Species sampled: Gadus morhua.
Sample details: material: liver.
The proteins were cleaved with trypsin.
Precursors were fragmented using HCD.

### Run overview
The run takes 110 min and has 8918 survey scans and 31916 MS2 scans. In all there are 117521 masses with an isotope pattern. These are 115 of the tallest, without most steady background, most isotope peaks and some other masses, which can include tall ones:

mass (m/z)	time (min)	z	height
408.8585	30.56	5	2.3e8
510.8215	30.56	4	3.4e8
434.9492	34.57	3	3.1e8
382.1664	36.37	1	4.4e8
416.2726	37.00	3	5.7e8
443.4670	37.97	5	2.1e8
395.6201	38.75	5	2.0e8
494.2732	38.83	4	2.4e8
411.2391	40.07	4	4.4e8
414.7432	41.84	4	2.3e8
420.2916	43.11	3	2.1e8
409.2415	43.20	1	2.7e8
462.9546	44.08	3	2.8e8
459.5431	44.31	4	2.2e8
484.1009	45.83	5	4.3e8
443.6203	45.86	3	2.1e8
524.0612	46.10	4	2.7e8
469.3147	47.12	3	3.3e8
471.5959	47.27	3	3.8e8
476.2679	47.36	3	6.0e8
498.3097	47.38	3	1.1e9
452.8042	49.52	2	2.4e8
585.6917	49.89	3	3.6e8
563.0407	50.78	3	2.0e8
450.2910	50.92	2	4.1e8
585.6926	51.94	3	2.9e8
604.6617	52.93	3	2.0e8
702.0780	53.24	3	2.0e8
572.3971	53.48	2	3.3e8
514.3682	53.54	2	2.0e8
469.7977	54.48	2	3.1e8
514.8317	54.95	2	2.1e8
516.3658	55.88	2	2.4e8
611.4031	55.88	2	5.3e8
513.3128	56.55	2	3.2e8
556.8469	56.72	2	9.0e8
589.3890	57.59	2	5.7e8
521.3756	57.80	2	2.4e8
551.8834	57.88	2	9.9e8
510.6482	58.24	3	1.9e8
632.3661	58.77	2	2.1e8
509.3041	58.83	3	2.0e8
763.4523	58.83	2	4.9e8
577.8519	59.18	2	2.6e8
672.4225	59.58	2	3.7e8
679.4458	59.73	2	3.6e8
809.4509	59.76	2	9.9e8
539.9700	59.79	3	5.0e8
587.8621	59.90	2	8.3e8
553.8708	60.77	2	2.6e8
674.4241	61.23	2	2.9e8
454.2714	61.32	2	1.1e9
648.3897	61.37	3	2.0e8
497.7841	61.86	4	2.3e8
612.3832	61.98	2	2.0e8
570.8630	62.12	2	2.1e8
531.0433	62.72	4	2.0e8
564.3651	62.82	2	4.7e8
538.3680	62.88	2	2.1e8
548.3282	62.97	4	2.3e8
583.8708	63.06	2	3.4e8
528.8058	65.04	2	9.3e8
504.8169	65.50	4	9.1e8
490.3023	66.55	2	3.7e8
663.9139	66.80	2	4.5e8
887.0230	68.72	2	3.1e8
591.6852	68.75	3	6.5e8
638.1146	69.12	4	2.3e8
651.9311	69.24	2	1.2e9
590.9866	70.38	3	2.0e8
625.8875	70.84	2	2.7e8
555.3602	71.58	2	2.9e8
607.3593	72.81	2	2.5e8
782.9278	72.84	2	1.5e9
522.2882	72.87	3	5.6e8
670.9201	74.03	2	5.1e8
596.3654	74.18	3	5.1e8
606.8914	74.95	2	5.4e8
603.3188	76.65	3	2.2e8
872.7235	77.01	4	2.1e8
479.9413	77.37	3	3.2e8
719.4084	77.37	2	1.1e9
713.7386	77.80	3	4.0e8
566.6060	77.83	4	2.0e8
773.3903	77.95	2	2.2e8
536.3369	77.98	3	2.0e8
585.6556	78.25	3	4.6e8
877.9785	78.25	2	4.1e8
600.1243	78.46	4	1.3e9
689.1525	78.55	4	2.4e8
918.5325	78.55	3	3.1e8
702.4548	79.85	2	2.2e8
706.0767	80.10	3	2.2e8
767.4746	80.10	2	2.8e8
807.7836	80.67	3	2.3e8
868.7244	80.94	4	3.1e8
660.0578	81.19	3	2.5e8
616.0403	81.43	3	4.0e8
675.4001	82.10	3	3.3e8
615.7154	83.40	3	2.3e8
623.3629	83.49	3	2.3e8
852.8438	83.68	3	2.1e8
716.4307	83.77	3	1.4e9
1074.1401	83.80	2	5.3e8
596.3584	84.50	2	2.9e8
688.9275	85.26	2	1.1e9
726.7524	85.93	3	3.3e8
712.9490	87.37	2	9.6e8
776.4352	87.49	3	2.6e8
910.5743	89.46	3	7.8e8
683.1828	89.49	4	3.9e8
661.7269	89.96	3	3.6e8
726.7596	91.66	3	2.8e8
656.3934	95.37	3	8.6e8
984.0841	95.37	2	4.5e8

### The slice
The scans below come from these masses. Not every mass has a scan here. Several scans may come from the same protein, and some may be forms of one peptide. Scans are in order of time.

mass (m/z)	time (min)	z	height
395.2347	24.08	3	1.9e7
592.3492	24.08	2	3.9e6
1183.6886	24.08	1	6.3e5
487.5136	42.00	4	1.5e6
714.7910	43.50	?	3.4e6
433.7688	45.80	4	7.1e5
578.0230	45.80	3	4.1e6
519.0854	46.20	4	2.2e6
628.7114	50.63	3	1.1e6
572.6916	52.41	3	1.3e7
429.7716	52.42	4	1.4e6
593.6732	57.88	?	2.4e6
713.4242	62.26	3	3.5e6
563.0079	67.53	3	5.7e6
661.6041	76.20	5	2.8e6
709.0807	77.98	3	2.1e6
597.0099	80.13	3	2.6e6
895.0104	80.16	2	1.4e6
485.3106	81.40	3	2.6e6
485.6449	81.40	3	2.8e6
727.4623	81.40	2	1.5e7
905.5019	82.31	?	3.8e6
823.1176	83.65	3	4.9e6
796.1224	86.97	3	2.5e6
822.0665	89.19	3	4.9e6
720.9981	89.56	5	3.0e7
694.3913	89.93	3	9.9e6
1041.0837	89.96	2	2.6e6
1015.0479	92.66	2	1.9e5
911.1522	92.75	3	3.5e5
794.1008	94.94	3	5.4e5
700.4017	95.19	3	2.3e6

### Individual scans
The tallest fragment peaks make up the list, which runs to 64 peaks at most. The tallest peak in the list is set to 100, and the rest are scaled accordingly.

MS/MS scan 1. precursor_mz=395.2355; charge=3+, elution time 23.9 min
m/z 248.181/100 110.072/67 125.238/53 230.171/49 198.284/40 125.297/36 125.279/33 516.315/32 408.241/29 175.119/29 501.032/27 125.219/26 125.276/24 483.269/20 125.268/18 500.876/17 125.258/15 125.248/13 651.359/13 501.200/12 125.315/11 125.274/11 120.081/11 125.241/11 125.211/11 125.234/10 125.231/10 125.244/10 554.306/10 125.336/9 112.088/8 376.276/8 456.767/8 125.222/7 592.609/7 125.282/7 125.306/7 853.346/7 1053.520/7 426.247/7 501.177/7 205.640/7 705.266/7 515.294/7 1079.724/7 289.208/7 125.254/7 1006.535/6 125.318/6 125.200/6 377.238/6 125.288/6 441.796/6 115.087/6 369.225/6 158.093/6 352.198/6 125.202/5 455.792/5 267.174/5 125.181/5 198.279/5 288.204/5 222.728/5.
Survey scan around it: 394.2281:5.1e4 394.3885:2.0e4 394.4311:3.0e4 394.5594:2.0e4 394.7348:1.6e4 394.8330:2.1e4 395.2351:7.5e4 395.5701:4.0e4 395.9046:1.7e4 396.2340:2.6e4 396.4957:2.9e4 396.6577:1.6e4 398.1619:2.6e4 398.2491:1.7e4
Candidate: [TMT6plex]-FRPAGGPPR [99%]
Peak annotations: 175.12 [y(1)]; 369.23 [y(3)]; 426.25 [y(4)]; 483.27 [y(5)]; 554.31 [y(6)]; 651.36 [y(7)]; 377.24 [b(1)]; 267.17 [b(2)^2]; 408.24 [b(6)^2]; 456.77 [b(7)^2]; 158.09 [y(1)-NH3]; 352.20 [y(3)-NH3]; 516.32 [b(2)-NH3]; 112.09 [imm(R-NH3)]; 120.08 [imm(F)]; 230.17 [whole tag]

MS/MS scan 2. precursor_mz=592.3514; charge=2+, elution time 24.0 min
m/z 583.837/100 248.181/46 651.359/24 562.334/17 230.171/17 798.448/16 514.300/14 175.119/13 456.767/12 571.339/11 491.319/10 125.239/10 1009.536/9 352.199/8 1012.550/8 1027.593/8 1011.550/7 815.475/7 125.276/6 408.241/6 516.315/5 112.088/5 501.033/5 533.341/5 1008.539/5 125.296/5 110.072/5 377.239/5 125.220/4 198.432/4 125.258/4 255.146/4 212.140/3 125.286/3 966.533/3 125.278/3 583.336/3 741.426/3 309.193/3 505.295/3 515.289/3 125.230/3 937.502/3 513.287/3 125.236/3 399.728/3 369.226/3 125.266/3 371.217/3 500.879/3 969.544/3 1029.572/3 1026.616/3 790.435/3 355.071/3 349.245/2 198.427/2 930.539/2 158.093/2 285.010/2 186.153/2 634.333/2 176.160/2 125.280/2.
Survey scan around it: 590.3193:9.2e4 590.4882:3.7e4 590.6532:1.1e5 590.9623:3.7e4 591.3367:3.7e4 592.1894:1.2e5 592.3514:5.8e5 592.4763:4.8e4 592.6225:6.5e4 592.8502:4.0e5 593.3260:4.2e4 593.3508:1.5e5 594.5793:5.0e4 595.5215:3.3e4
Same neutral mass as scan 1, in a different charge state and at about the same time. The peaks in common include scan 1's b(1), b(6)^2, b(7)^2, y(1), y(3) and y(7).
Candidate: [TMT6plex]-FRPAGGPPR [95%]
Peak annotations: 175.12 [y(1)]; 369.23 [y(3)]; 651.36 [y(7)]; 377.24 [b(1)]; 533.34 [b(2)]; 815.48 [b(6)]; 408.24 [b(6)^2]; 456.77 [b(7)^2]; 505.30 [b(8)^2]; 158.09 [y(1)-NH3]; 255.15 [y(2)-NH3]; 352.20 [y(3)-NH3]; 634.33 [y(7)-NH3]; 790.44 [y(8)-NH3]; 516.32 [b(2)-NH3]; 741.43 [b(5)-NH3]; 371.22 [b(5)-NH3^2]; 798.45 [b(6)-NH3]; 399.73 [b(6)-NH3^2]; 349.25 [a(1)]; 583.84 [precursor-NH3^2]; 112.09 [imm(R-NH3)]; 230.17 [whole tag]

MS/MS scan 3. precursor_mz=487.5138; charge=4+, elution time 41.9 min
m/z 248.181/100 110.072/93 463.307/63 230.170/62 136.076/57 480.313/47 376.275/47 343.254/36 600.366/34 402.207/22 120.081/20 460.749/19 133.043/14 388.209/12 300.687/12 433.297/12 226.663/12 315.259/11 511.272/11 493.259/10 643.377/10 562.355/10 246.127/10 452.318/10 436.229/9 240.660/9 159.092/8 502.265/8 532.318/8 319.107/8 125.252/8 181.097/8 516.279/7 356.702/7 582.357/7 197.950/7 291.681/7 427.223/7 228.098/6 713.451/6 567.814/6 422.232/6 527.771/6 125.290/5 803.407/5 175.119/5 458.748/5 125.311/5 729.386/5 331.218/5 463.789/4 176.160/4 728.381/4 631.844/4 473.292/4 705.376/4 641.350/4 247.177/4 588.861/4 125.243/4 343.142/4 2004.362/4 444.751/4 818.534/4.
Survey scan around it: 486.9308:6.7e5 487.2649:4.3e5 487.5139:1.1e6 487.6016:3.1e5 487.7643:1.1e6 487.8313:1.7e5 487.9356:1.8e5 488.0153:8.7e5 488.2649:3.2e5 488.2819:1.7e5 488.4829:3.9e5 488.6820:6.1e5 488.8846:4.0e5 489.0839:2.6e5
Candidate: [TMT6plex]-LHYC[Carbamidomethyl]ISC[Carbamidomethyl]AIHSK[TMT6plex] [99%]
Peak annotations: 376.28 [y(1)]; 463.31 [y(2)]; 600.37 [y(3)]; 300.69 [y(3)^2]; 713.45 [y(4)]; 516.28 [y(7)^2]; 343.25 [b(1)]; 480.31 [b(2)]; 240.66 [b(2)^2]; 643.38 [b(3)]; 803.41 [b(4)]; 402.21 [b(4)^2]; 458.75 [b(5)^2]; 502.27 [b(6)^2]; 582.36 [y(3)-H2O]; 291.68 [y(3)-H2O^2]; 493.26 [b(6)-H2O^2]; 315.26 [a(1)]; 452.32 [a(2)]; 319.11 [SC[Carbamidomethyl]A internal]; 110.07 [imm(H)]; 133.04 [imm(C(cam))]; 136.08 [imm(Y)]; 230.17 [whole tag]

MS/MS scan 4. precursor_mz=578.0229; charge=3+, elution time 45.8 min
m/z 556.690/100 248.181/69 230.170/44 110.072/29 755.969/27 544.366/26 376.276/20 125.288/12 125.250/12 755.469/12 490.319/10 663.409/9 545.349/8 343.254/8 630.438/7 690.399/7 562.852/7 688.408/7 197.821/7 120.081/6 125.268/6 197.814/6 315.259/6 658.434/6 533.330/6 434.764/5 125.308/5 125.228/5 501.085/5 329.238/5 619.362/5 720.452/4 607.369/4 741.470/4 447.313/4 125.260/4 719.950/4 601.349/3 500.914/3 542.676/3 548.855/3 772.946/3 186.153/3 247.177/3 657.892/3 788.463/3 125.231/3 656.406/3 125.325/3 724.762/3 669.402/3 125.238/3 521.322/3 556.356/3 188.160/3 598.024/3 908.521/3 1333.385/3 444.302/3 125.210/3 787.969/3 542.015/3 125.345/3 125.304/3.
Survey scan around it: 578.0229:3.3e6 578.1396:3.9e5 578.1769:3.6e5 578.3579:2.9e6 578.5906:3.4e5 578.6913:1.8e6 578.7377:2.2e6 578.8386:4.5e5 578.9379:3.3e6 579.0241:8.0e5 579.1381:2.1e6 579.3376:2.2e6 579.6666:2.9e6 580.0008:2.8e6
Candidate: [TMT6plex]-ITTIM[Oxidation]LNRPAK[TMT6plex] [90%]
Peak annotations: 376.28 [y(1)]; 447.31 [y(2)]; 544.37 [y(3)]; 343.25 [b(1)]; 444.30 [b(2)]; 545.35 [b(3)]; 658.43 [b(4)]; 741.47 [b(5)-CH4SO]; 315.26 [a(1)]; 630.44 [a(4)]; 556.69 [precursor-CH4SO^3]; 230.17 [whole tag]

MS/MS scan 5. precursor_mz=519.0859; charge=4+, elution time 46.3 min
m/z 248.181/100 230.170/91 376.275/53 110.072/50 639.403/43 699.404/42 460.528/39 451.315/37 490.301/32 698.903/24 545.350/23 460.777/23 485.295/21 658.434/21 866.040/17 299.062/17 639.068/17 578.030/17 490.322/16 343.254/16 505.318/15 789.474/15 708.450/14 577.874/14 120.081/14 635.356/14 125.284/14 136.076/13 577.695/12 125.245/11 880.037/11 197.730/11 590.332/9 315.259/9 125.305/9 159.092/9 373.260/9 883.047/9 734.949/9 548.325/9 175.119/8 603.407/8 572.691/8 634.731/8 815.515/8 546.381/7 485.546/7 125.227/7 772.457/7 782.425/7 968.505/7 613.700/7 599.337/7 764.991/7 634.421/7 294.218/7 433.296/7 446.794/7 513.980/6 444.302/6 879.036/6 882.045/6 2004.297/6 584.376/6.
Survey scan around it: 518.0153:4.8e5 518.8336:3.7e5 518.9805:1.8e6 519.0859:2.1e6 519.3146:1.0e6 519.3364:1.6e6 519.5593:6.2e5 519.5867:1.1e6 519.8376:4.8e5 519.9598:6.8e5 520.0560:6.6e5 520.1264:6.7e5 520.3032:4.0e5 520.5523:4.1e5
Compared with scan 4, this peptide measures about 341.27 Da heavier. Recurring here: that scan's b(1), b(2), b(3), b(4) and y(1).
Candidate: [TMT6plex]-ITTIMLNRPAK[TMT6plex]K[TMT6plex] [99%]
Peak annotations: 376.28 [y(1)]; 451.32 [y(4)^2]; 708.45 [y(8)^2]; 764.99 [y(9)^2]; 815.52 [y(10)^2]; 866.04 [y(11)^2]; 577.70 [y(11)^3]; 343.25 [b(1)]; 444.30 [b(2)]; 545.35 [b(3)]; 658.43 [b(4)]; 789.47 [b(5)]; 577.87 [y(6)-NH3^2]; 634.42 [y(7)-NH3^2]; 315.26 [a(1)]; 230.17 [whole tag]; 578.03 [y(11)^3+i]
Further peaks fit a co-eluting peptide: [TMT6plex]-K[TMT6plex]WFSGDK[TMT6plex], 3+, precursor 518.98. Ions: 548.33 [y(3)]; 635.36 [y(4)]; 782.43 [y(5)]; 968.51 [y(6)]

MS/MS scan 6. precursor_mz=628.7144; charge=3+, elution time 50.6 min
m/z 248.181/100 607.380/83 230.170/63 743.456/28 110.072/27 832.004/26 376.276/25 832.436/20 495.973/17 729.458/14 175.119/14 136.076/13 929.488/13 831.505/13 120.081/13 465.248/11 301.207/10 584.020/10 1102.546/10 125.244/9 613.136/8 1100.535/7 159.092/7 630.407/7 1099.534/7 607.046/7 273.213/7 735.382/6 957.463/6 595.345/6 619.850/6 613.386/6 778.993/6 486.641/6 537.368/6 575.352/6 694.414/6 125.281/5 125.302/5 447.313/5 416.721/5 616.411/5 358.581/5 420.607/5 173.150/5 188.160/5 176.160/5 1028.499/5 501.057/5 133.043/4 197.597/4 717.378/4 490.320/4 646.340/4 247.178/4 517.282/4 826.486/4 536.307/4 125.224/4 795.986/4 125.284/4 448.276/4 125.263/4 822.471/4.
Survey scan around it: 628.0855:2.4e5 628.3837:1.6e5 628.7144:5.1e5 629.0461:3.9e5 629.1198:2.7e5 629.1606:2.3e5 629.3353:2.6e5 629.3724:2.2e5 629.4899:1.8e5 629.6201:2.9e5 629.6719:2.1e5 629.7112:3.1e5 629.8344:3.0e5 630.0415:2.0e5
Candidate: none found

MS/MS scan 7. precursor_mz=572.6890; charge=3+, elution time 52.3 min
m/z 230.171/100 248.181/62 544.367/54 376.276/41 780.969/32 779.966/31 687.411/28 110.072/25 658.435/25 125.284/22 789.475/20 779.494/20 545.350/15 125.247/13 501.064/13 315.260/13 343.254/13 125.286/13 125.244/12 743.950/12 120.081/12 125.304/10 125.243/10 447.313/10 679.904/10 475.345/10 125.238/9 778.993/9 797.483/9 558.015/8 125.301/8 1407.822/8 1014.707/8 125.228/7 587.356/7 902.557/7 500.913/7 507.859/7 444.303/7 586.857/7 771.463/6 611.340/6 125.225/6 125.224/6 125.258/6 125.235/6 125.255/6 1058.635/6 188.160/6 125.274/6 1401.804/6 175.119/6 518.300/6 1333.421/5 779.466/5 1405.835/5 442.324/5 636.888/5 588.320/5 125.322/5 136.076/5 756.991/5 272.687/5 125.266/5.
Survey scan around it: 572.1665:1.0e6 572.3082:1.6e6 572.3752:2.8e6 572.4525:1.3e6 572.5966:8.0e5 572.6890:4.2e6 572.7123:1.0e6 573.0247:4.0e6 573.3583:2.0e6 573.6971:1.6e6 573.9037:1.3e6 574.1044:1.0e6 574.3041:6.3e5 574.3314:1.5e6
Compared with scan 4, the neutral mass is about 16.00 Da lighter. Shared peaks include that scan's b(1), b(2), b(3), b(4), y(1), y(2) and y(3).
Candidate: [TMT6plex]-ITTIMLNRPAK[TMT6plex] [90%]
Peak annotations: 376.28 [y(1)]; 447.31 [y(2)]; 544.37 [y(3)]; 272.69 [y(3)^2]; 1058.64 [y(7)]; 636.89 [y(9)^2]; 687.41 [y(10)^2]; 343.25 [b(1)]; 444.30 [b(2)]; 545.35 [b(3)]; 658.44 [b(4)]; 789.48 [b(5)]; 902.56 [b(6)]; 586.86 [b(8)^2]; 797.48 [y(5)-NH3]; 771.46 [b(5)-H2O]; 315.26 [a(1)]; 230.17 [whole tag]; 587.36 [b(8)^2+i]

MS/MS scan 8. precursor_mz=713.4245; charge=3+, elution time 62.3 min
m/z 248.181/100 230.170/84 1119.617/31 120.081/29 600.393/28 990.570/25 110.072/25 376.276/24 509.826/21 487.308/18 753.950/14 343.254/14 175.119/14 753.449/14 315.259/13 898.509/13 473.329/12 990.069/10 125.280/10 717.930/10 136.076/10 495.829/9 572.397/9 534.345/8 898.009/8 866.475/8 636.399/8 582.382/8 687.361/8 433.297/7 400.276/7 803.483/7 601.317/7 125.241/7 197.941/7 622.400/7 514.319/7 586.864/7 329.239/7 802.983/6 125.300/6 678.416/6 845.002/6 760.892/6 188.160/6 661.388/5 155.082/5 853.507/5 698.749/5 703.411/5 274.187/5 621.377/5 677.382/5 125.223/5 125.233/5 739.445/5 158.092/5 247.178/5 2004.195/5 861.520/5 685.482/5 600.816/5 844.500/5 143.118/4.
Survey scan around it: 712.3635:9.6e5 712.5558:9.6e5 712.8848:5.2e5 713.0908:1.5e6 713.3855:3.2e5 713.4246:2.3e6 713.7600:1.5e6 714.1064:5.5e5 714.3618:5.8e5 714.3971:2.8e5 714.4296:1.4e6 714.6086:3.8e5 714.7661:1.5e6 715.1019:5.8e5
Candidate: [TMT6plex]-IGNFK[TMT6plex]PGVYAVTVTGR via the M+1 peak [99%]
Peak annotations: 175.12 [y(1)]; 703.41 [y(7)]; 866.48 [y(8)]; 1119.62 [y(11)]; 898.01 [y(15)^2]; 343.25 [b(1)]; 400.28 [b(2)]; 514.32 [b(3)]; 661.39 [b(4)]; 509.83 [b(5)^2]; 586.86 [b(7)^2]; 636.40 [b(8)^2]; 717.93 [b(9)^2]; 753.45 [b(10)^2]; 802.98 [b(11)^2]; 853.51 [b(12)^2]; 158.09 [y(1)-NH3]; 844.50 [b(12)-H2O^2]; 315.26 [a(1)]; 120.08 [imm(F)]; 136.08 [imm(Y)]; 230.17 [whole tag]; 753.95 [b(10)^2+i]; 803.48 [b(11)^2+i]; 845.00 [b(12)-H2O^2+i]; 898.51 [y(15)^2+i]

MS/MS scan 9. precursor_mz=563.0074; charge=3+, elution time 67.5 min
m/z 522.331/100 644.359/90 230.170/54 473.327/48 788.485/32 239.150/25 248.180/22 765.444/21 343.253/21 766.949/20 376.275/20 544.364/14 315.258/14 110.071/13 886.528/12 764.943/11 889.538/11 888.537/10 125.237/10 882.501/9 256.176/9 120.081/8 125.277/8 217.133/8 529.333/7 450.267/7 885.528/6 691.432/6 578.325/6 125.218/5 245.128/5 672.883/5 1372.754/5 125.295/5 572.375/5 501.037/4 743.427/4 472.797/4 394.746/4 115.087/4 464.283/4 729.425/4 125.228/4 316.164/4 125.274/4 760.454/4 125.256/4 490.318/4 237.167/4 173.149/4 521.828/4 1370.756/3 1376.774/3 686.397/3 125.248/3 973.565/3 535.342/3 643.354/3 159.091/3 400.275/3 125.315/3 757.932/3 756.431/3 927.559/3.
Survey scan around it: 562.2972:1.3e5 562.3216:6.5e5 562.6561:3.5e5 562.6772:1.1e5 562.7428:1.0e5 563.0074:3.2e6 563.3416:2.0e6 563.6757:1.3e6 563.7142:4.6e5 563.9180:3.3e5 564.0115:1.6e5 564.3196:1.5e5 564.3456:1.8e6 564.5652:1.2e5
Candidate: [TMT6plex]-IWDVRPFAPK[TMT6plex] [99%]
Peak annotations: 376.28 [y(1)]; 473.33 [y(2)]; 237.17 [y(2)^2]; 544.36 [y(3)]; 691.43 [y(4)]; 788.49 [y(5)]; 394.75 [y(5)^2]; 472.80 [y(6)^2]; 522.33 [y(7)^2]; 672.88 [y(9)^2]; 343.25 [b(1)]; 529.33 [b(2)]; 644.36 [b(3)]; 743.43 [b(4)]; 450.27 [b(5)^2]; 927.56 [y(6)-NH3]; 464.28 [y(6)-NH3^2]; 882.50 [b(5)-NH3]; 315.26 [a(1)]; 217.13 [PF-CO internal]; 245.13 [PF internal]; 256.18 [VR internal]; 316.16 [PFA internal]; 120.08 [imm(F)]; 159.09 [imm(W)]; 230.17 [whole tag]

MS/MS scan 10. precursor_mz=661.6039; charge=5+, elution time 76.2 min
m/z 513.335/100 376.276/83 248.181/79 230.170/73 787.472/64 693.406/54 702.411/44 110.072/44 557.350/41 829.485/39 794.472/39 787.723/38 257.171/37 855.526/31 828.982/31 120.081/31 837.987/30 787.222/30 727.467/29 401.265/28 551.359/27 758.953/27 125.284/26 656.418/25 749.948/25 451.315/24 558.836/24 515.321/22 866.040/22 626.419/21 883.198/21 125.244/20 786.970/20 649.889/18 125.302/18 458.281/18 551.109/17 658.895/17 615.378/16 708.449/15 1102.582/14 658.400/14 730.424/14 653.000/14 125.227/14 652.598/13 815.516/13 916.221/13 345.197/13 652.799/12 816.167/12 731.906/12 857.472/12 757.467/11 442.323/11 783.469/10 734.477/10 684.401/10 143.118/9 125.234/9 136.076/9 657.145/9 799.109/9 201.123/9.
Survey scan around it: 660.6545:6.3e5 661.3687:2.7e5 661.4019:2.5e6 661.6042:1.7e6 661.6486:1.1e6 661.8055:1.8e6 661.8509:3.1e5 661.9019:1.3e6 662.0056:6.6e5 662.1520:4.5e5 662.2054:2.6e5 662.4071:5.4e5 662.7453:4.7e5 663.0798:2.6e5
Candidate: [TMT6plex]-DLVVTTEDK[TMT6plex]ITTIMLNRPAK[TMT6plex]K[TMT6plex] via the M+1 peak [99%]
Peak annotations: 376.28 [y(1)]; 451.32 [y(4)^2]; 708.45 [y(8)^2]; 815.52 [y(10)^2]; 866.04 [y(11)^2]; 734.48 [y(13)^3]; 883.20 [y(17)^3]; 916.22 [y(18)^3]; 345.20 [b(1)]; 458.28 [b(2)]; 557.35 [b(3)]; 656.42 [b(4)]; 757.47 [b(5)]; 1102.58 [b(8)]; 730.42 [b(9)^2]; 786.97 [b(10)^2]; 828.98 [b(11)-NH3^2]; 230.17 [whole tag]; 787.47 [b(10)^2+i]; 829.49 [b(11)-NH3^2+i]

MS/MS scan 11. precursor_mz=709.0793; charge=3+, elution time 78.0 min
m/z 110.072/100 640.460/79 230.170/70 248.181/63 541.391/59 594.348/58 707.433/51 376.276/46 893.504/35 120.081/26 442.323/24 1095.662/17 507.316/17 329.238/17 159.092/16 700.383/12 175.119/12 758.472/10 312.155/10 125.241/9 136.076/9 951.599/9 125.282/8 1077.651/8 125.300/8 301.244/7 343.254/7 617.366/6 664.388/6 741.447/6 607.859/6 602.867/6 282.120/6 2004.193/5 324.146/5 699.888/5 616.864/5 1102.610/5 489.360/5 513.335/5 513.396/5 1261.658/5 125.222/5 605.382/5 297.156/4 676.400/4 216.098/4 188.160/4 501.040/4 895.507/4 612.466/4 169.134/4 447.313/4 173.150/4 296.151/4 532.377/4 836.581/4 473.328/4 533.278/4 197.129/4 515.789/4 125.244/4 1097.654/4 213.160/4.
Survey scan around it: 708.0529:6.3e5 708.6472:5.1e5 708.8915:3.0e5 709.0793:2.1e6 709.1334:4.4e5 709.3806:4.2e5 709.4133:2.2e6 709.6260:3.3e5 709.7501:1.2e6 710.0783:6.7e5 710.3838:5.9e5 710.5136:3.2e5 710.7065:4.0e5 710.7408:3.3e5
Candidate: [TMT6plex]-VLVVPVDGSHWLSMK[TMT6plex] [99%]
Peak annotations: 376.28 [y(1)]; 507.32 [y(2)]; 594.35 [y(3)]; 707.43 [y(4)]; 893.50 [y(5)]; 515.79 [y(6)^2]; 329.24 [b(1)]; 442.32 [b(2)]; 541.39 [b(3)]; 640.46 [b(4)]; 836.58 [b(6)]; 951.60 [b(7)]; 1095.66 [b(9)]; 616.86 [b(10)^2]; 1077.65 [b(9)-H2O]; 607.86 [b(10)-H2O^2]; 301.24 [a(1)]; 513.40 [a(3)]; 612.47 [a(4)]; 169.13 [VP-CO internal]; 197.13 [VP internal]; 213.16 [LV internal]; 282.12 [GSH internal]; 296.15 [HW-CO internal]; 312.16 [PVD internal]; 324.15 [HW internal]; 110.07 [imm(H)]; 159.09 [imm(W)]; 230.17 [whole tag]; 617.37 [b(10)^2+i]

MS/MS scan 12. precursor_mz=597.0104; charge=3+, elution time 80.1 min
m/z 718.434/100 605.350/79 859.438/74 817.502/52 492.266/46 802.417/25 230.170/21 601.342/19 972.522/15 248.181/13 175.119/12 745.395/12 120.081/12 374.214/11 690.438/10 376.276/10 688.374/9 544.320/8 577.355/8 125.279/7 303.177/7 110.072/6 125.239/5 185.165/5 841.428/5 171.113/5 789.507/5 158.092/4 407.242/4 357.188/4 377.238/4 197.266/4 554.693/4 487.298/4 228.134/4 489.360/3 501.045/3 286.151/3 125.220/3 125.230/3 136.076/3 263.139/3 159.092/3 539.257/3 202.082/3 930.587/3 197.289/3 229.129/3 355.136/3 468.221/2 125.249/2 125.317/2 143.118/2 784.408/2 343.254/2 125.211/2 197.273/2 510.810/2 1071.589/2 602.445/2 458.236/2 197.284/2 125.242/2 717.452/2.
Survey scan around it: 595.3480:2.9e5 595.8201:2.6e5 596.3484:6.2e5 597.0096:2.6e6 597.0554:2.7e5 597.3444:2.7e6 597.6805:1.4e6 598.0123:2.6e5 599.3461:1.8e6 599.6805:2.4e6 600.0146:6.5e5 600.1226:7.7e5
Candidate: [TMT6plex]-FDLIVIGGGSGGLAGAR [99%]
Peak annotations: 175.12 [y(1)]; 303.18 [y(3)]; 374.21 [y(4)]; 487.30 [y(5)]; 544.32 [y(6)]; 601.34 [y(7)]; 688.37 [y(8)]; 745.40 [y(9)]; 802.42 [y(10)]; 859.44 [y(11)]; 972.52 [y(12)]; 1071.59 [y(13)]; 377.24 [b(1)]; 492.27 [b(2)]; 605.35 [b(3)]; 718.43 [b(4)]; 817.50 [b(5)]; 930.59 [b(6)]; 158.09 [y(1)-NH3]; 229.13 [y(2)-NH3]; 286.15 [y(3)-NH3]; 357.19 [y(4)-NH3]; 784.41 [y(10)-H2O]; 841.43 [y(11)-H2O]; 577.36 [a(3)]; 690.44 [a(4)]; 789.51 [a(5)]; 143.12 [IG-CO internal]; 171.11 [IG internal]; 202.08 [GGS internal]; 228.13 [IGG internal]; 120.08 [imm(F)]; 230.17 [whole tag]

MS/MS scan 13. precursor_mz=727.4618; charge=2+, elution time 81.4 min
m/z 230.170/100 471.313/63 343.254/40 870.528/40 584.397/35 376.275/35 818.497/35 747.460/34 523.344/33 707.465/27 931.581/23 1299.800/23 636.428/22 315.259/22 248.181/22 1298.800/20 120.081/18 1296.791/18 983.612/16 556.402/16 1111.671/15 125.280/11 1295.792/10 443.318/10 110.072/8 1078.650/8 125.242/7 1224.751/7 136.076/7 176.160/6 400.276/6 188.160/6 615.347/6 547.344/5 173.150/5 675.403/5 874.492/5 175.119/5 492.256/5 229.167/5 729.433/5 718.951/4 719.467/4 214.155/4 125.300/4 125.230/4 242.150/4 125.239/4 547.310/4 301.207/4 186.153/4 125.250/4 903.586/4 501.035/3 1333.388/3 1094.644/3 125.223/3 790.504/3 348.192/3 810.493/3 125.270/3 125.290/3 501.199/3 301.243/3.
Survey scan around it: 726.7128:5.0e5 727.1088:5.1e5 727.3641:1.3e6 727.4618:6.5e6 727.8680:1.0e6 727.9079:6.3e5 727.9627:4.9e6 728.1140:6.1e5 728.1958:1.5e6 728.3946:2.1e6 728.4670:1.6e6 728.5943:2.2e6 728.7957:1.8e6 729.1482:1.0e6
Candidate: [TMT6plex]-LQIYALFK[TMT6plex] [99%]
Peak annotations: 376.28 [y(1)]; 523.34 [y(2)]; 636.43 [y(3)]; 707.47 [y(4)]; 870.53 [y(5)]; 983.61 [y(6)]; 1111.67 [y(7)]; 343.25 [b(1)]; 471.31 [b(2)]; 584.40 [b(3)]; 747.46 [b(4)]; 818.50 [b(5)]; 931.58 [b(6)]; 1078.65 [b(7)]; 1094.64 [y(7)-NH3]; 315.26 [a(1)]; 443.32 [a(2)]; 556.40 [a(3)]; 719.47 [a(4)]; 790.50 [a(5)]; 903.59 [a(6)]; 718.95 [precursor-NH3^2]; 214.16 [QI-CO internal]; 242.15 [QI internal]; 348.19 [IYA internal]; 120.08 [imm(F)]; 136.08 [imm(Y)]; 230.17 [whole tag]

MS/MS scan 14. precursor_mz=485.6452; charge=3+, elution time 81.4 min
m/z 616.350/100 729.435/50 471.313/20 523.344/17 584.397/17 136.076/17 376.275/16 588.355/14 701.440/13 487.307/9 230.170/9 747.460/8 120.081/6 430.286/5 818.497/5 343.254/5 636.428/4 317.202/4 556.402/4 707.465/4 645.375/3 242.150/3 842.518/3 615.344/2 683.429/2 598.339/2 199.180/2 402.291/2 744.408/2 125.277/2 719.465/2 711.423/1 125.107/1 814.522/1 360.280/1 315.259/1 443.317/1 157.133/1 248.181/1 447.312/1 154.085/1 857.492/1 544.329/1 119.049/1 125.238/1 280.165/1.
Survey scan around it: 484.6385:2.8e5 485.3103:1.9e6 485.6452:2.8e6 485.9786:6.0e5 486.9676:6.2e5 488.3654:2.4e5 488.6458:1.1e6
Candidate: [TMT6plex]-LQIYALFK[TMT6plex] via the M+1 peak [99%]
Peak annotations: 376.28 [y(1)]; 523.34 [y(2)]; 636.43 [y(3)]; 707.47 [y(4)]; 343.25 [b(1)]; 471.31 [b(2)]; 584.40 [b(3)]; 747.46 [b(4)]; 818.50 [b(5)]; 315.26 [a(1)]; 443.32 [a(2)]; 556.40 [a(3)]; 719.47 [a(4)]; 120.08 [imm(F)]; 136.08 [imm(Y)]; 230.17 [whole tag]

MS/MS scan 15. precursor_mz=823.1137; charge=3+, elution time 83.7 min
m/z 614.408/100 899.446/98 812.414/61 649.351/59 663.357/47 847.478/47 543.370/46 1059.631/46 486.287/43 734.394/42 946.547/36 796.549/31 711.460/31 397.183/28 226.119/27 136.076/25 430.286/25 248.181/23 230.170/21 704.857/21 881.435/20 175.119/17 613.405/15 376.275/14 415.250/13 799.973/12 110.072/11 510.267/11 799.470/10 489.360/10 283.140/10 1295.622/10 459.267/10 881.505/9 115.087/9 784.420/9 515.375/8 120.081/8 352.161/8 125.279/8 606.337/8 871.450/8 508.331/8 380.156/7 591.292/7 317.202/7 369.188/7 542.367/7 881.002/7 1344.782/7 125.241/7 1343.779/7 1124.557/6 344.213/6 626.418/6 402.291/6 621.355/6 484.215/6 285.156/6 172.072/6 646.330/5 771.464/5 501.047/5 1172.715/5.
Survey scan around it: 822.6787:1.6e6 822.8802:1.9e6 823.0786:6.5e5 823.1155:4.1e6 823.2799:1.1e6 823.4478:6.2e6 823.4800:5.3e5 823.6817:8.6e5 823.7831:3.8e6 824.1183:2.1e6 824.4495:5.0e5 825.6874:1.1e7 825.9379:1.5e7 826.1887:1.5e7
Candidate: [TMT6plex]-NAAYYSPQGNILVLAGFGNLR [99%]
Peak annotations: 175.12 [y(1)]; 459.27 [y(4)]; 606.34 [y(5)]; 663.36 [y(6)]; 734.39 [y(7)]; 847.48 [y(8)]; 946.55 [y(9)]; 1059.63 [y(10)]; 1172.72 [y(11)]; 1343.78 [y(13)]; 344.21 [b(1)]; 415.25 [b(2)]; 486.29 [b(3)]; 649.35 [b(4)]; 812.41 [b(5)]; 899.45 [b(6)]; 1124.56 [b(8)]; 1295.62 [b(10)]; 646.33 [y(6)-NH3]; 881.44 [b(6)-H2O]; 621.36 [a(4)]; 784.42 [a(5)]; 871.45 [a(6)]; 172.07 [GN internal]; 226.12 [PQ internal]; 283.14 [PQG internal]; 285.16 [GNI internal]; 397.18 [PQGN internal]; 510.27 [PQGNI internal]; 120.08 [imm(F)]; 136.08 [imm(Y)]; 230.17 [whole tag]; 1344.78 [y(13)+i]

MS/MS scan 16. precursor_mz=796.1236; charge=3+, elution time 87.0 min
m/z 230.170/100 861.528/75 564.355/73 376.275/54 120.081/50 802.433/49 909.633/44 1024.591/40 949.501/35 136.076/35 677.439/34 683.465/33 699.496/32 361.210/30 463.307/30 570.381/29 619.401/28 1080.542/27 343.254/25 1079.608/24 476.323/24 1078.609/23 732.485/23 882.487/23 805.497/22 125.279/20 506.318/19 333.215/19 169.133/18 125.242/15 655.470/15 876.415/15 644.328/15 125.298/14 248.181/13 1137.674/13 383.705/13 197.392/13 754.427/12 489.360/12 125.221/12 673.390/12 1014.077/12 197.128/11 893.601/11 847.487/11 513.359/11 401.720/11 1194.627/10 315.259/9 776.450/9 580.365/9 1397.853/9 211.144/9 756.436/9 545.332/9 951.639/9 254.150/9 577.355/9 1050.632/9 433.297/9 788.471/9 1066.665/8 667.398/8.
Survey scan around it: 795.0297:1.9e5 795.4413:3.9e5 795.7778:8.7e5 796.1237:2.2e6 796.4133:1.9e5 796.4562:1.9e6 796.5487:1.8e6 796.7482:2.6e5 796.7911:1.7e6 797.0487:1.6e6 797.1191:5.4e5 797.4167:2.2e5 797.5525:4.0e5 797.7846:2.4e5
Candidate: [TMT6plex]-MPADMTIAFLDAFK[TMT6plex]K[TMT6plex] [99%]
Peak annotations: 376.28 [y(1)]; 951.64 [y(4)]; 476.32 [y(4)^2]; 1066.67 [y(5)]; 1397.85 [y(8)]; 361.21 [b(1)]; 644.33 [b(4)]; 876.42 [b(6)]; 333.22 [a(1)]; 120.08 [imm(F)]; 230.17 [whole tag]
Further peaks fit a co-eluting peptide: [TMT6plex]-LGLGIPLPLLK[TMT6plex], 2+, precursor 796.55. Ions: 489.36 [y(2)]; 513.36 [b(3)]; 570.38 [b(4)]; 683.47 [b(5)]; 699.50 [y(4)]; 893.60 [b(7)]; 909.63 [y(6)]

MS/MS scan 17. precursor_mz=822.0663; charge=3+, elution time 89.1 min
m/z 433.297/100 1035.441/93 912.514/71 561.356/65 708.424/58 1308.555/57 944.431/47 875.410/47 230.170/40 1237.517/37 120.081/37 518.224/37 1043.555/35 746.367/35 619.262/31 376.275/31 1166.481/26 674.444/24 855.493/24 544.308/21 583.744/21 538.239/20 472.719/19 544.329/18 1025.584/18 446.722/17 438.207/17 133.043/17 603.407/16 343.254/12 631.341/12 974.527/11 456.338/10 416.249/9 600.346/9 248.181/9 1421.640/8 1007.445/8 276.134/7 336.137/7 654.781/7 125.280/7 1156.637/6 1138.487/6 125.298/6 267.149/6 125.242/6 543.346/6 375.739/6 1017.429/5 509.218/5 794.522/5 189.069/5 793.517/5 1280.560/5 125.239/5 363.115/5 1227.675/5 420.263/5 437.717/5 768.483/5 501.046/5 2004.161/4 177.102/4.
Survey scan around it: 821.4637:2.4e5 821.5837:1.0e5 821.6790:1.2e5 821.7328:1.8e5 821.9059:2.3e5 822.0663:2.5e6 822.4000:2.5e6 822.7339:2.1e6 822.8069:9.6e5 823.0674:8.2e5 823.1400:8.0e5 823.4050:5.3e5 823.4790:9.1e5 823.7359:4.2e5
Candidate: [TMT6plex]-WQSDEC[Carbamidomethyl]MAAIMGFFQGK[TMT6plex] [99%]
Peak annotations: 376.28 [y(1)]; 433.30 [y(2)]; 561.36 [y(3)]; 708.42 [y(4)]; 855.49 [y(5)]; 912.51 [y(6)]; 1043.56 [y(7)]; 1156.64 [y(8)]; 1227.68 [y(9)]; 416.25 [b(1)]; 544.31 [b(2)]; 631.34 [b(3)]; 746.37 [b(4)]; 875.41 [b(5)]; 1035.44 [b(6)]; 1166.48 [b(7)]; 1237.52 [b(8)]; 1308.56 [b(9)]; 1421.64 [b(10)]; 543.35 [y(3)-H2O]; 544.33 [y(3)-NH3]; 1017.43 [b(6)-H2O]; 1007.45 [a(6)]; 1138.49 [a(7)]; 1280.56 [a(9)]; 189.07 [MG internal]; 276.13 [FQ internal]; 336.14 [MGF internal]; 363.12 [C[Carbamidomethyl]MA internal]; 120.08 [imm(F)]; 133.04 [imm(C(cam))]; 230.17 [whole tag]

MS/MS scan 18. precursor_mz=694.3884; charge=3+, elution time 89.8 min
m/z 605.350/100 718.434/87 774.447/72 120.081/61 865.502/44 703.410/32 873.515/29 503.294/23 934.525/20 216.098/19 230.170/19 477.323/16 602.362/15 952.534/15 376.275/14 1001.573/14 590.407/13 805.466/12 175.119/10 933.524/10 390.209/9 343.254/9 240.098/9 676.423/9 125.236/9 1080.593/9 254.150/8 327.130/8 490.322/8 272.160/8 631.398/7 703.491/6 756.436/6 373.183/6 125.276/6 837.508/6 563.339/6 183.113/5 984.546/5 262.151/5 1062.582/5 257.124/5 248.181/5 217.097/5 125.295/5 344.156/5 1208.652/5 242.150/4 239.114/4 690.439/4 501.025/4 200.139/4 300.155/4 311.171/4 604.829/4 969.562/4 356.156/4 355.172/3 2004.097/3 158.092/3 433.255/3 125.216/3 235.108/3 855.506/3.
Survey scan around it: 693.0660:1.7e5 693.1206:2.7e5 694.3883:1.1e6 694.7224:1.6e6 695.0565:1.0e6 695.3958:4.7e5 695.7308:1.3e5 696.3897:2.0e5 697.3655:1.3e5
Candidate: [TMT6plex]-LFDIFSQQVATVIQSR [99%]
Peak annotations: 175.12 [y(1)]; 262.15 [y(2)]; 390.21 [y(3)]; 503.29 [y(4)]; 602.36 [y(5)]; 703.41 [y(6)]; 774.45 [y(7)]; 873.52 [y(8)]; 1001.57 [y(9)]; 343.25 [b(1)]; 490.32 [b(2)]; 605.35 [b(3)]; 718.43 [b(4)]; 865.50 [b(5)]; 952.53 [b(6)]; 1080.59 [b(7)]; 1208.65 [b(8)]; 158.09 [y(1)-NH3]; 373.18 [y(3)-NH3]; 756.44 [y(7)-H2O]; 855.51 [y(8)-H2O]; 984.55 [y(9)-NH3]; 934.53 [b(6)-H2O]; 1062.58 [b(7)-H2O]; 690.44 [a(4)]; 837.51 [a(5)]; 216.10 [SQ internal]; 217.10 [FS-H2O internal]; 235.11 [FS internal]; 242.15 [IQ internal]; 254.15 [VAT-H2O internal]; 257.12 [QQ internal]; 272.16 [VAT internal]; 344.16 [SQQ internal]; 120.08 [imm(F)]; 230.17 [whole tag]

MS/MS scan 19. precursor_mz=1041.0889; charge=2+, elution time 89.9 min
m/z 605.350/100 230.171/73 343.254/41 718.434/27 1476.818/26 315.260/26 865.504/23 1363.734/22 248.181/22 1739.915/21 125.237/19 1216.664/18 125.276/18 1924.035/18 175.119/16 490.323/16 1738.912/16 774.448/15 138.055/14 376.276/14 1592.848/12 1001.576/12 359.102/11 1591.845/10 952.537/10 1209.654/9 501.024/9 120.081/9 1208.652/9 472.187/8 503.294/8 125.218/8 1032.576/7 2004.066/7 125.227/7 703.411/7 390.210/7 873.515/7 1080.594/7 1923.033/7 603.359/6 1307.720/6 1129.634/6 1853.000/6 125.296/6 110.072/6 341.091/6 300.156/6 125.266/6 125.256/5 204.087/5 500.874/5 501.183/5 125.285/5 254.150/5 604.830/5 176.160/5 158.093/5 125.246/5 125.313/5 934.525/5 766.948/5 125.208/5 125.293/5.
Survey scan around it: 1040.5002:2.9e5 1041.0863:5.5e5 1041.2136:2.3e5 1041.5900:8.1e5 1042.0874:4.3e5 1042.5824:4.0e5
The same neutral mass as scan 18, in a different charge state and at about the same time. Shared peaks include that scan's b(8), y(1), y(3), y(4), y(6), y(7), y(8) and y(9).
Candidate: [TMT6plex]-LFDIFSQQVATVIQSR [90%]
Peak annotations: 175.12 [y(1)]; 390.21 [y(3)]; 503.29 [y(4)]; 703.41 [y(6)]; 774.45 [y(7)]; 873.52 [y(8)]; 1001.58 [y(9)]; 1129.63 [y(10)]; 1216.66 [y(11)]; 1363.73 [y(12)]; 1476.82 [y(13)]; 1591.85 [y(14)]; 1738.91 [y(15)]; 343.25 [b(1)]; 490.32 [b(2)]; 605.35 [b(3)]; 718.43 [b(4)]; 865.50 [b(5)]; 952.54 [b(6)]; 1080.59 [b(7)]; 1208.65 [b(8)]; 1307.72 [b(9)]; 158.09 [y(1)-NH3]; 934.53 [b(6)-H2O]; 315.26 [a(1)]; 1032.58 [precursor-NH3^2]; 120.08 [imm(F)]; 230.17 [whole tag]; 1209.65 [b(8)+i]; 1592.85 [y(14)+i]; 1739.92 [y(15)+i]

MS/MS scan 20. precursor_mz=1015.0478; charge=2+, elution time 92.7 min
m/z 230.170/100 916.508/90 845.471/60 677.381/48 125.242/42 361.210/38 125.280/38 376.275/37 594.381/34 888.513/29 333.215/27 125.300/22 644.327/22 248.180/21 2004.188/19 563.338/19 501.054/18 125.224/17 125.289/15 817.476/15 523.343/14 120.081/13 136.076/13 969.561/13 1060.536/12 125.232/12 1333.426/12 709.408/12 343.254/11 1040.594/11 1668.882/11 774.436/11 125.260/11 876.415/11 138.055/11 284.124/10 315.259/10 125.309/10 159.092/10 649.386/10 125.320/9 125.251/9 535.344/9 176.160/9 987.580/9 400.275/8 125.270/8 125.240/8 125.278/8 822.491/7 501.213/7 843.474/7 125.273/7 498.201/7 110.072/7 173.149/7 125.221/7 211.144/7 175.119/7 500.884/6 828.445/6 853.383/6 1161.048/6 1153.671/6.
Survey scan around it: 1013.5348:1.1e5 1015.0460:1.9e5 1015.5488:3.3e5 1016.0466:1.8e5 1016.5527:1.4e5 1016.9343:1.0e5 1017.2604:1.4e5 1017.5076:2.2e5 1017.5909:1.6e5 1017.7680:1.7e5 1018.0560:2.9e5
Compared with scan 16, the neutral mass is about 357.27 Da lighter. The peaks in common include that scan's b(1), b(4), b(6) and y(1). Shifted by that mass: scan 16's y(4) to 594.38 (y(3) here), y(5) to 709.41 (y(4) here), y(8) to 1040.59 (y(7) here).
Candidate: [TMT6plex]-MPADMTIAFLDAFK[TMT6plex] [99%]
Peak annotations: 376.28 [y(1)]; 523.34 [y(2)]; 594.38 [y(3)]; 709.41 [y(4)]; 822.49 [y(5)]; 969.56 [y(6)]; 1040.59 [y(7)]; 1153.67 [y(8)]; 1668.88 [y(13)]; 361.21 [b(1)]; 644.33 [b(4)]; 876.42 [b(6)]; 1060.54 [b(8)]; 333.22 [a(1)]; 284.12 [PAD internal]; 120.08 [imm(F)]; 230.17 [whole tag]

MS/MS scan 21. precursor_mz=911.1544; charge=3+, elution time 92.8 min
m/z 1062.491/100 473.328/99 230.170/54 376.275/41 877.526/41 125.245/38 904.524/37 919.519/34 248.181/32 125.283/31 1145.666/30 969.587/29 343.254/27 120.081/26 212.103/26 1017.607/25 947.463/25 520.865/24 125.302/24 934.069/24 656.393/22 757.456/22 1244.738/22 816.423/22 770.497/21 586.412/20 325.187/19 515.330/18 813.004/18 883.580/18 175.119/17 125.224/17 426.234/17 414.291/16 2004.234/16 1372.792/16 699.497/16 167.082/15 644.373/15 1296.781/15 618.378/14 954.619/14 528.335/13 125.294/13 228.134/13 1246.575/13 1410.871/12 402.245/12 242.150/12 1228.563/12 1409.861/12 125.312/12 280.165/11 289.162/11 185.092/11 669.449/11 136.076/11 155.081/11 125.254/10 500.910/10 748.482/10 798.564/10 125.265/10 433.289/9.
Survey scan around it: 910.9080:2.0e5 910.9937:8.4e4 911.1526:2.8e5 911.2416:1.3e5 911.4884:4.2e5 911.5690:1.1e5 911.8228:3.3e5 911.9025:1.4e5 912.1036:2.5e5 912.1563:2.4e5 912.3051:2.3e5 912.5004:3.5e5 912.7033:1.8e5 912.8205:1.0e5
Candidate: [TMT6plex]-IANQC[Carbamidomethyl]MDPSLQVQLFIEILNR [99%]
Peak annotations: 175.12 [y(1)]; 289.16 [y(2)]; 402.25 [y(3)]; 515.33 [y(4)]; 644.37 [y(5)]; 757.46 [y(6)]; 904.52 [y(7)]; 1017.61 [y(8)]; 1145.67 [y(9)]; 1244.74 [y(10)]; 1372.79 [y(11)]; 343.25 [b(1)]; 414.29 [b(2)]; 528.34 [b(3)]; 656.39 [b(4)]; 816.42 [b(5)]; 947.46 [b(6)]; 1062.49 [b(7)]; 1246.58 [b(9)]; 1228.56 [b(9)-H2O]; 426.23 [PSLQ internal]; 120.08 [imm(F)]; 230.17 [whole tag]

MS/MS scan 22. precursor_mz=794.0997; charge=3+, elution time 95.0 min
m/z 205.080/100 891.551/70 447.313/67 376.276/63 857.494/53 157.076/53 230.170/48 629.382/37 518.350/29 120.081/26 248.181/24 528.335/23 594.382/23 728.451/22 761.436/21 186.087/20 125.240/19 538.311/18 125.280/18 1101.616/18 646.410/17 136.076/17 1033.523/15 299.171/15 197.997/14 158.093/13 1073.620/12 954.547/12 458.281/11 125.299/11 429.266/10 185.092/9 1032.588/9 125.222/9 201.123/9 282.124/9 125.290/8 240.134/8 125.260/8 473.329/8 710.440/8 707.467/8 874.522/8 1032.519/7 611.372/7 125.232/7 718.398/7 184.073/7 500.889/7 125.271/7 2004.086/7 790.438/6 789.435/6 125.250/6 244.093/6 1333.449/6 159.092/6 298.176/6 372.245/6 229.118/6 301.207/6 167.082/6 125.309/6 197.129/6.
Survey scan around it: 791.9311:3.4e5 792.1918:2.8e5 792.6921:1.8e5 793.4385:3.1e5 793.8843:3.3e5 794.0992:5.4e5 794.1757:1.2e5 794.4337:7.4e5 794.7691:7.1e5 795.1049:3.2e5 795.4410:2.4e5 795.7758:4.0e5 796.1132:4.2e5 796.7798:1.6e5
Candidate: NAITTELYTDIISALDQAAK[TMT6plex] [90%]
Peak annotations: 376.28 [y(1)]; 447.31 [y(2)]; 518.35 [y(3)]; 646.41 [y(4)]; 761.44 [y(5)]; 874.52 [y(6)]; 1032.59 [y(8)]; 186.09 [b(2)]; 299.17 [b(3)]; 629.38 [y(4)-NH3]; 857.49 [y(6)-NH3]; 158.09 [a(2)]; 136.08 [imm(Y)]; 230.17 [whole tag]

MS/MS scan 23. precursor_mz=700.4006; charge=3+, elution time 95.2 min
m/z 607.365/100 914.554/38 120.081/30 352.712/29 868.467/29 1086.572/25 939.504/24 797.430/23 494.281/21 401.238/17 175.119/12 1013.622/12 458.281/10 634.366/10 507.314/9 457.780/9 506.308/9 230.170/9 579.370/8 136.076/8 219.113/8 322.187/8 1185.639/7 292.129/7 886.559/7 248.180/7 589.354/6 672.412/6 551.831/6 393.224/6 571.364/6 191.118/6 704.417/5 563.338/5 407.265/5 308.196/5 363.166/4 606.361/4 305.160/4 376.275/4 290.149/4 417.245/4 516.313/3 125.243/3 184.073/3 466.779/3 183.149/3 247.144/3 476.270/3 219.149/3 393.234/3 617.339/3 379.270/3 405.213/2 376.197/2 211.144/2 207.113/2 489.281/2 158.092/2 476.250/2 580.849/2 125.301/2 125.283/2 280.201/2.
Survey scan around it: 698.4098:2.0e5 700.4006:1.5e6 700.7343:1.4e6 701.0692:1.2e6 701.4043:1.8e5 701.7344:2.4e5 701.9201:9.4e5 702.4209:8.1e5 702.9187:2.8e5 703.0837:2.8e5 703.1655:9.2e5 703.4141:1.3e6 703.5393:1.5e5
Candidate: [TMT6plex]-YTLPPLVFAAYQLAFR [99%]
Peak annotations: 175.12 [y(1)]; 322.19 [y(2)]; 393.22 [y(3)]; 506.31 [y(4)]; 634.37 [y(5)]; 797.43 [y(6)]; 868.47 [y(7)]; 939.50 [y(8)]; 1086.57 [y(9)]; 1185.64 [y(10)]; 393.23 [b(1)]; 494.28 [b(2)]; 607.37 [b(3)]; 704.42 [b(4)]; 914.55 [b(6)]; 1013.62 [b(7)]; 158.09 [y(1)-NH3]; 305.16 [y(2)-NH3]; 376.20 [y(3)-NH3]; 489.28 [y(4)-NH3]; 617.34 [y(5)-NH3]; 476.27 [b(2)-H2O]; 589.35 [b(3)-H2O]; 579.37 [a(3)]; 886.56 [a(6)]; 183.15 [LP-CO internal]; 191.12 [FA-CO internal]; 211.14 [LP internal]; 219.11 [FA internal]; 219.15 [VF-CO internal]; 247.14 [VF internal]; 290.15 [FAA internal]; 292.13 [YQ internal]; 308.20 [LPP internal]; 363.17 [AYQ internal]; 405.21 [YQL internal]; 407.27 [PPLV internal]; 476.25 [AYQL internal]; 120.08 [imm(F)]; 136.08 [imm(Y)]; 230.17 [whole tag]

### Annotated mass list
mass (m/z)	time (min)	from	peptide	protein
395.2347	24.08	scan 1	[TMT6plex]-FRPAGGPPR	rps26
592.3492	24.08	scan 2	[TMT6plex]-FRPAGGPPR	rps26
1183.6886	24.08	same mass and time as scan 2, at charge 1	[TMT6plex]-FRPAGGPPR	rps26
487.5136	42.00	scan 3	[TMT6plex]-LHYC[Carbamidomethyl]ISC[Carbamidomethyl]AIHSK[TMT6plex]	rps26
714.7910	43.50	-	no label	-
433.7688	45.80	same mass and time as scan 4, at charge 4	[TMT6plex]-ITTIM[Oxidation]LNRPAK[TMT6plex]	eci2
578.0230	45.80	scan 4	[TMT6plex]-ITTIM[Oxidation]LNRPAK[TMT6plex]	eci2
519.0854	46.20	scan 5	[TMT6plex]-ITTIMLNRPAK[TMT6plex]K[TMT6plex]	eci2
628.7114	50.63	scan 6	no label	-
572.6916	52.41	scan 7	[TMT6plex]-ITTIMLNRPAK[TMT6plex]	eci2
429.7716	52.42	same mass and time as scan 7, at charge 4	[TMT6plex]-ITTIMLNRPAK[TMT6plex]	eci2
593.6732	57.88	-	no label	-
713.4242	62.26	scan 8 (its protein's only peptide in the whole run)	[TMT6plex]-IGNFK[TMT6plex]PGVYAVTVTGR via the M+1 peak	supt4h1 (rests on one peptide)
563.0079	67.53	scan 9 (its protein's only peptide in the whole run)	[TMT6plex]-IWDVRPFAPK[TMT6plex]	SNRNP40 (rests on one peptide)
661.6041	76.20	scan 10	[TMT6plex]-DLVVTTEDK[TMT6plex]ITTIMLNRPAK[TMT6plex]K[TMT6plex] via the M+1 peak	eci2
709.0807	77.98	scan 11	[TMT6plex]-VLVVPVDGSHWLSMK[TMT6plex]	glucuronosyltransferase (A0A8C5FN97)
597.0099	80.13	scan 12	[TMT6plex]-FDLIVIGGGSGGLAGAR	gsr
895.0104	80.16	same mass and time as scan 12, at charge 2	[TMT6plex]-FDLIVIGGGSGGLAGAR	gsr
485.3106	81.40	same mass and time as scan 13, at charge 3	[TMT6plex]-LQIYALFK[TMT6plex]	eci2
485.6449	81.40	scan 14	[TMT6plex]-LQIYALFK[TMT6plex] via the M+1 peak	eci2
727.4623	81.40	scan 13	[TMT6plex]-LQIYALFK[TMT6plex]	eci2
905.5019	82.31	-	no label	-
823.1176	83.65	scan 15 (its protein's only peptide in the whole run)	[TMT6plex]-NAAYYSPQGNILVLAGFGNLR	Eukaryotic translation initiation factor 2A (A0A8C4YWH3) (rests on one peptide)
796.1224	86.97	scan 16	[TMT6plex]-MPADMTIAFLDAFK[TMT6plex]K[TMT6plex]	glucuronosyltransferase (A0A8C5FN97)
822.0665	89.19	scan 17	[TMT6plex]-WQSDEC[Carbamidomethyl]MAAIMGFFQGK[TMT6plex]	eci2
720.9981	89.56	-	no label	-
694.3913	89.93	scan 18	[TMT6plex]-LFDIFSQQVATVIQSR	Vacuolar protein sorting-associated protein 35 (A0A8C5B4V6)
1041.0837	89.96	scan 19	[TMT6plex]-LFDIFSQQVATVIQSR	Vacuolar protein sorting-associated protein 35 (A0A8C5B4V6)
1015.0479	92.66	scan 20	[TMT6plex]-MPADMTIAFLDAFK[TMT6plex]	glucuronosyltransferase (A0A8C5FN97)
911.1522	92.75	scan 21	[TMT6plex]-IANQC[Carbamidomethyl]MDPSLQVQLFIEILNR	Vacuolar protein sorting-associated protein 35 (A0A8C5B4V6)
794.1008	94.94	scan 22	NAITTELYTDIISALDQAAK[TMT6plex]	eci2
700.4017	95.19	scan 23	[TMT6plex]-YTLPPLVFAAYQLAFR	Vacuolar protein sorting-associated protein 35 (A0A8C5B4V6)

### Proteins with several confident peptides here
- Scans 1, 2 and 3: 2 peptides of 40S ribosomal protein S26 (rps26, A0A8C5F4T6). These scans cover residues 71-82 and 101-109 of its 115 residues.
- Scans 4, 5, 7, 10, 13, 14, 17 and 22: 6 peptides of Enoyl-CoA delta isomerase 2 (eci2, A0A8C5F871). These scans cover residues 64-71, 142-182 and 376-392 of its 395 residues.
- Scans 11, 16 and 20: 3 peptides of glucuronosyltransferase (A0A8C5FN97). These scans cover residues 61-75 and 344-358 of its 558 residues.
- Scans 18, 19, 21 and 23: 3 peptides of Vacuolar protein sorting-associated protein 35 (A0A8C5B4V6). These scans cover residues 342-357, 545-560 and 724-744 of its 845 residues.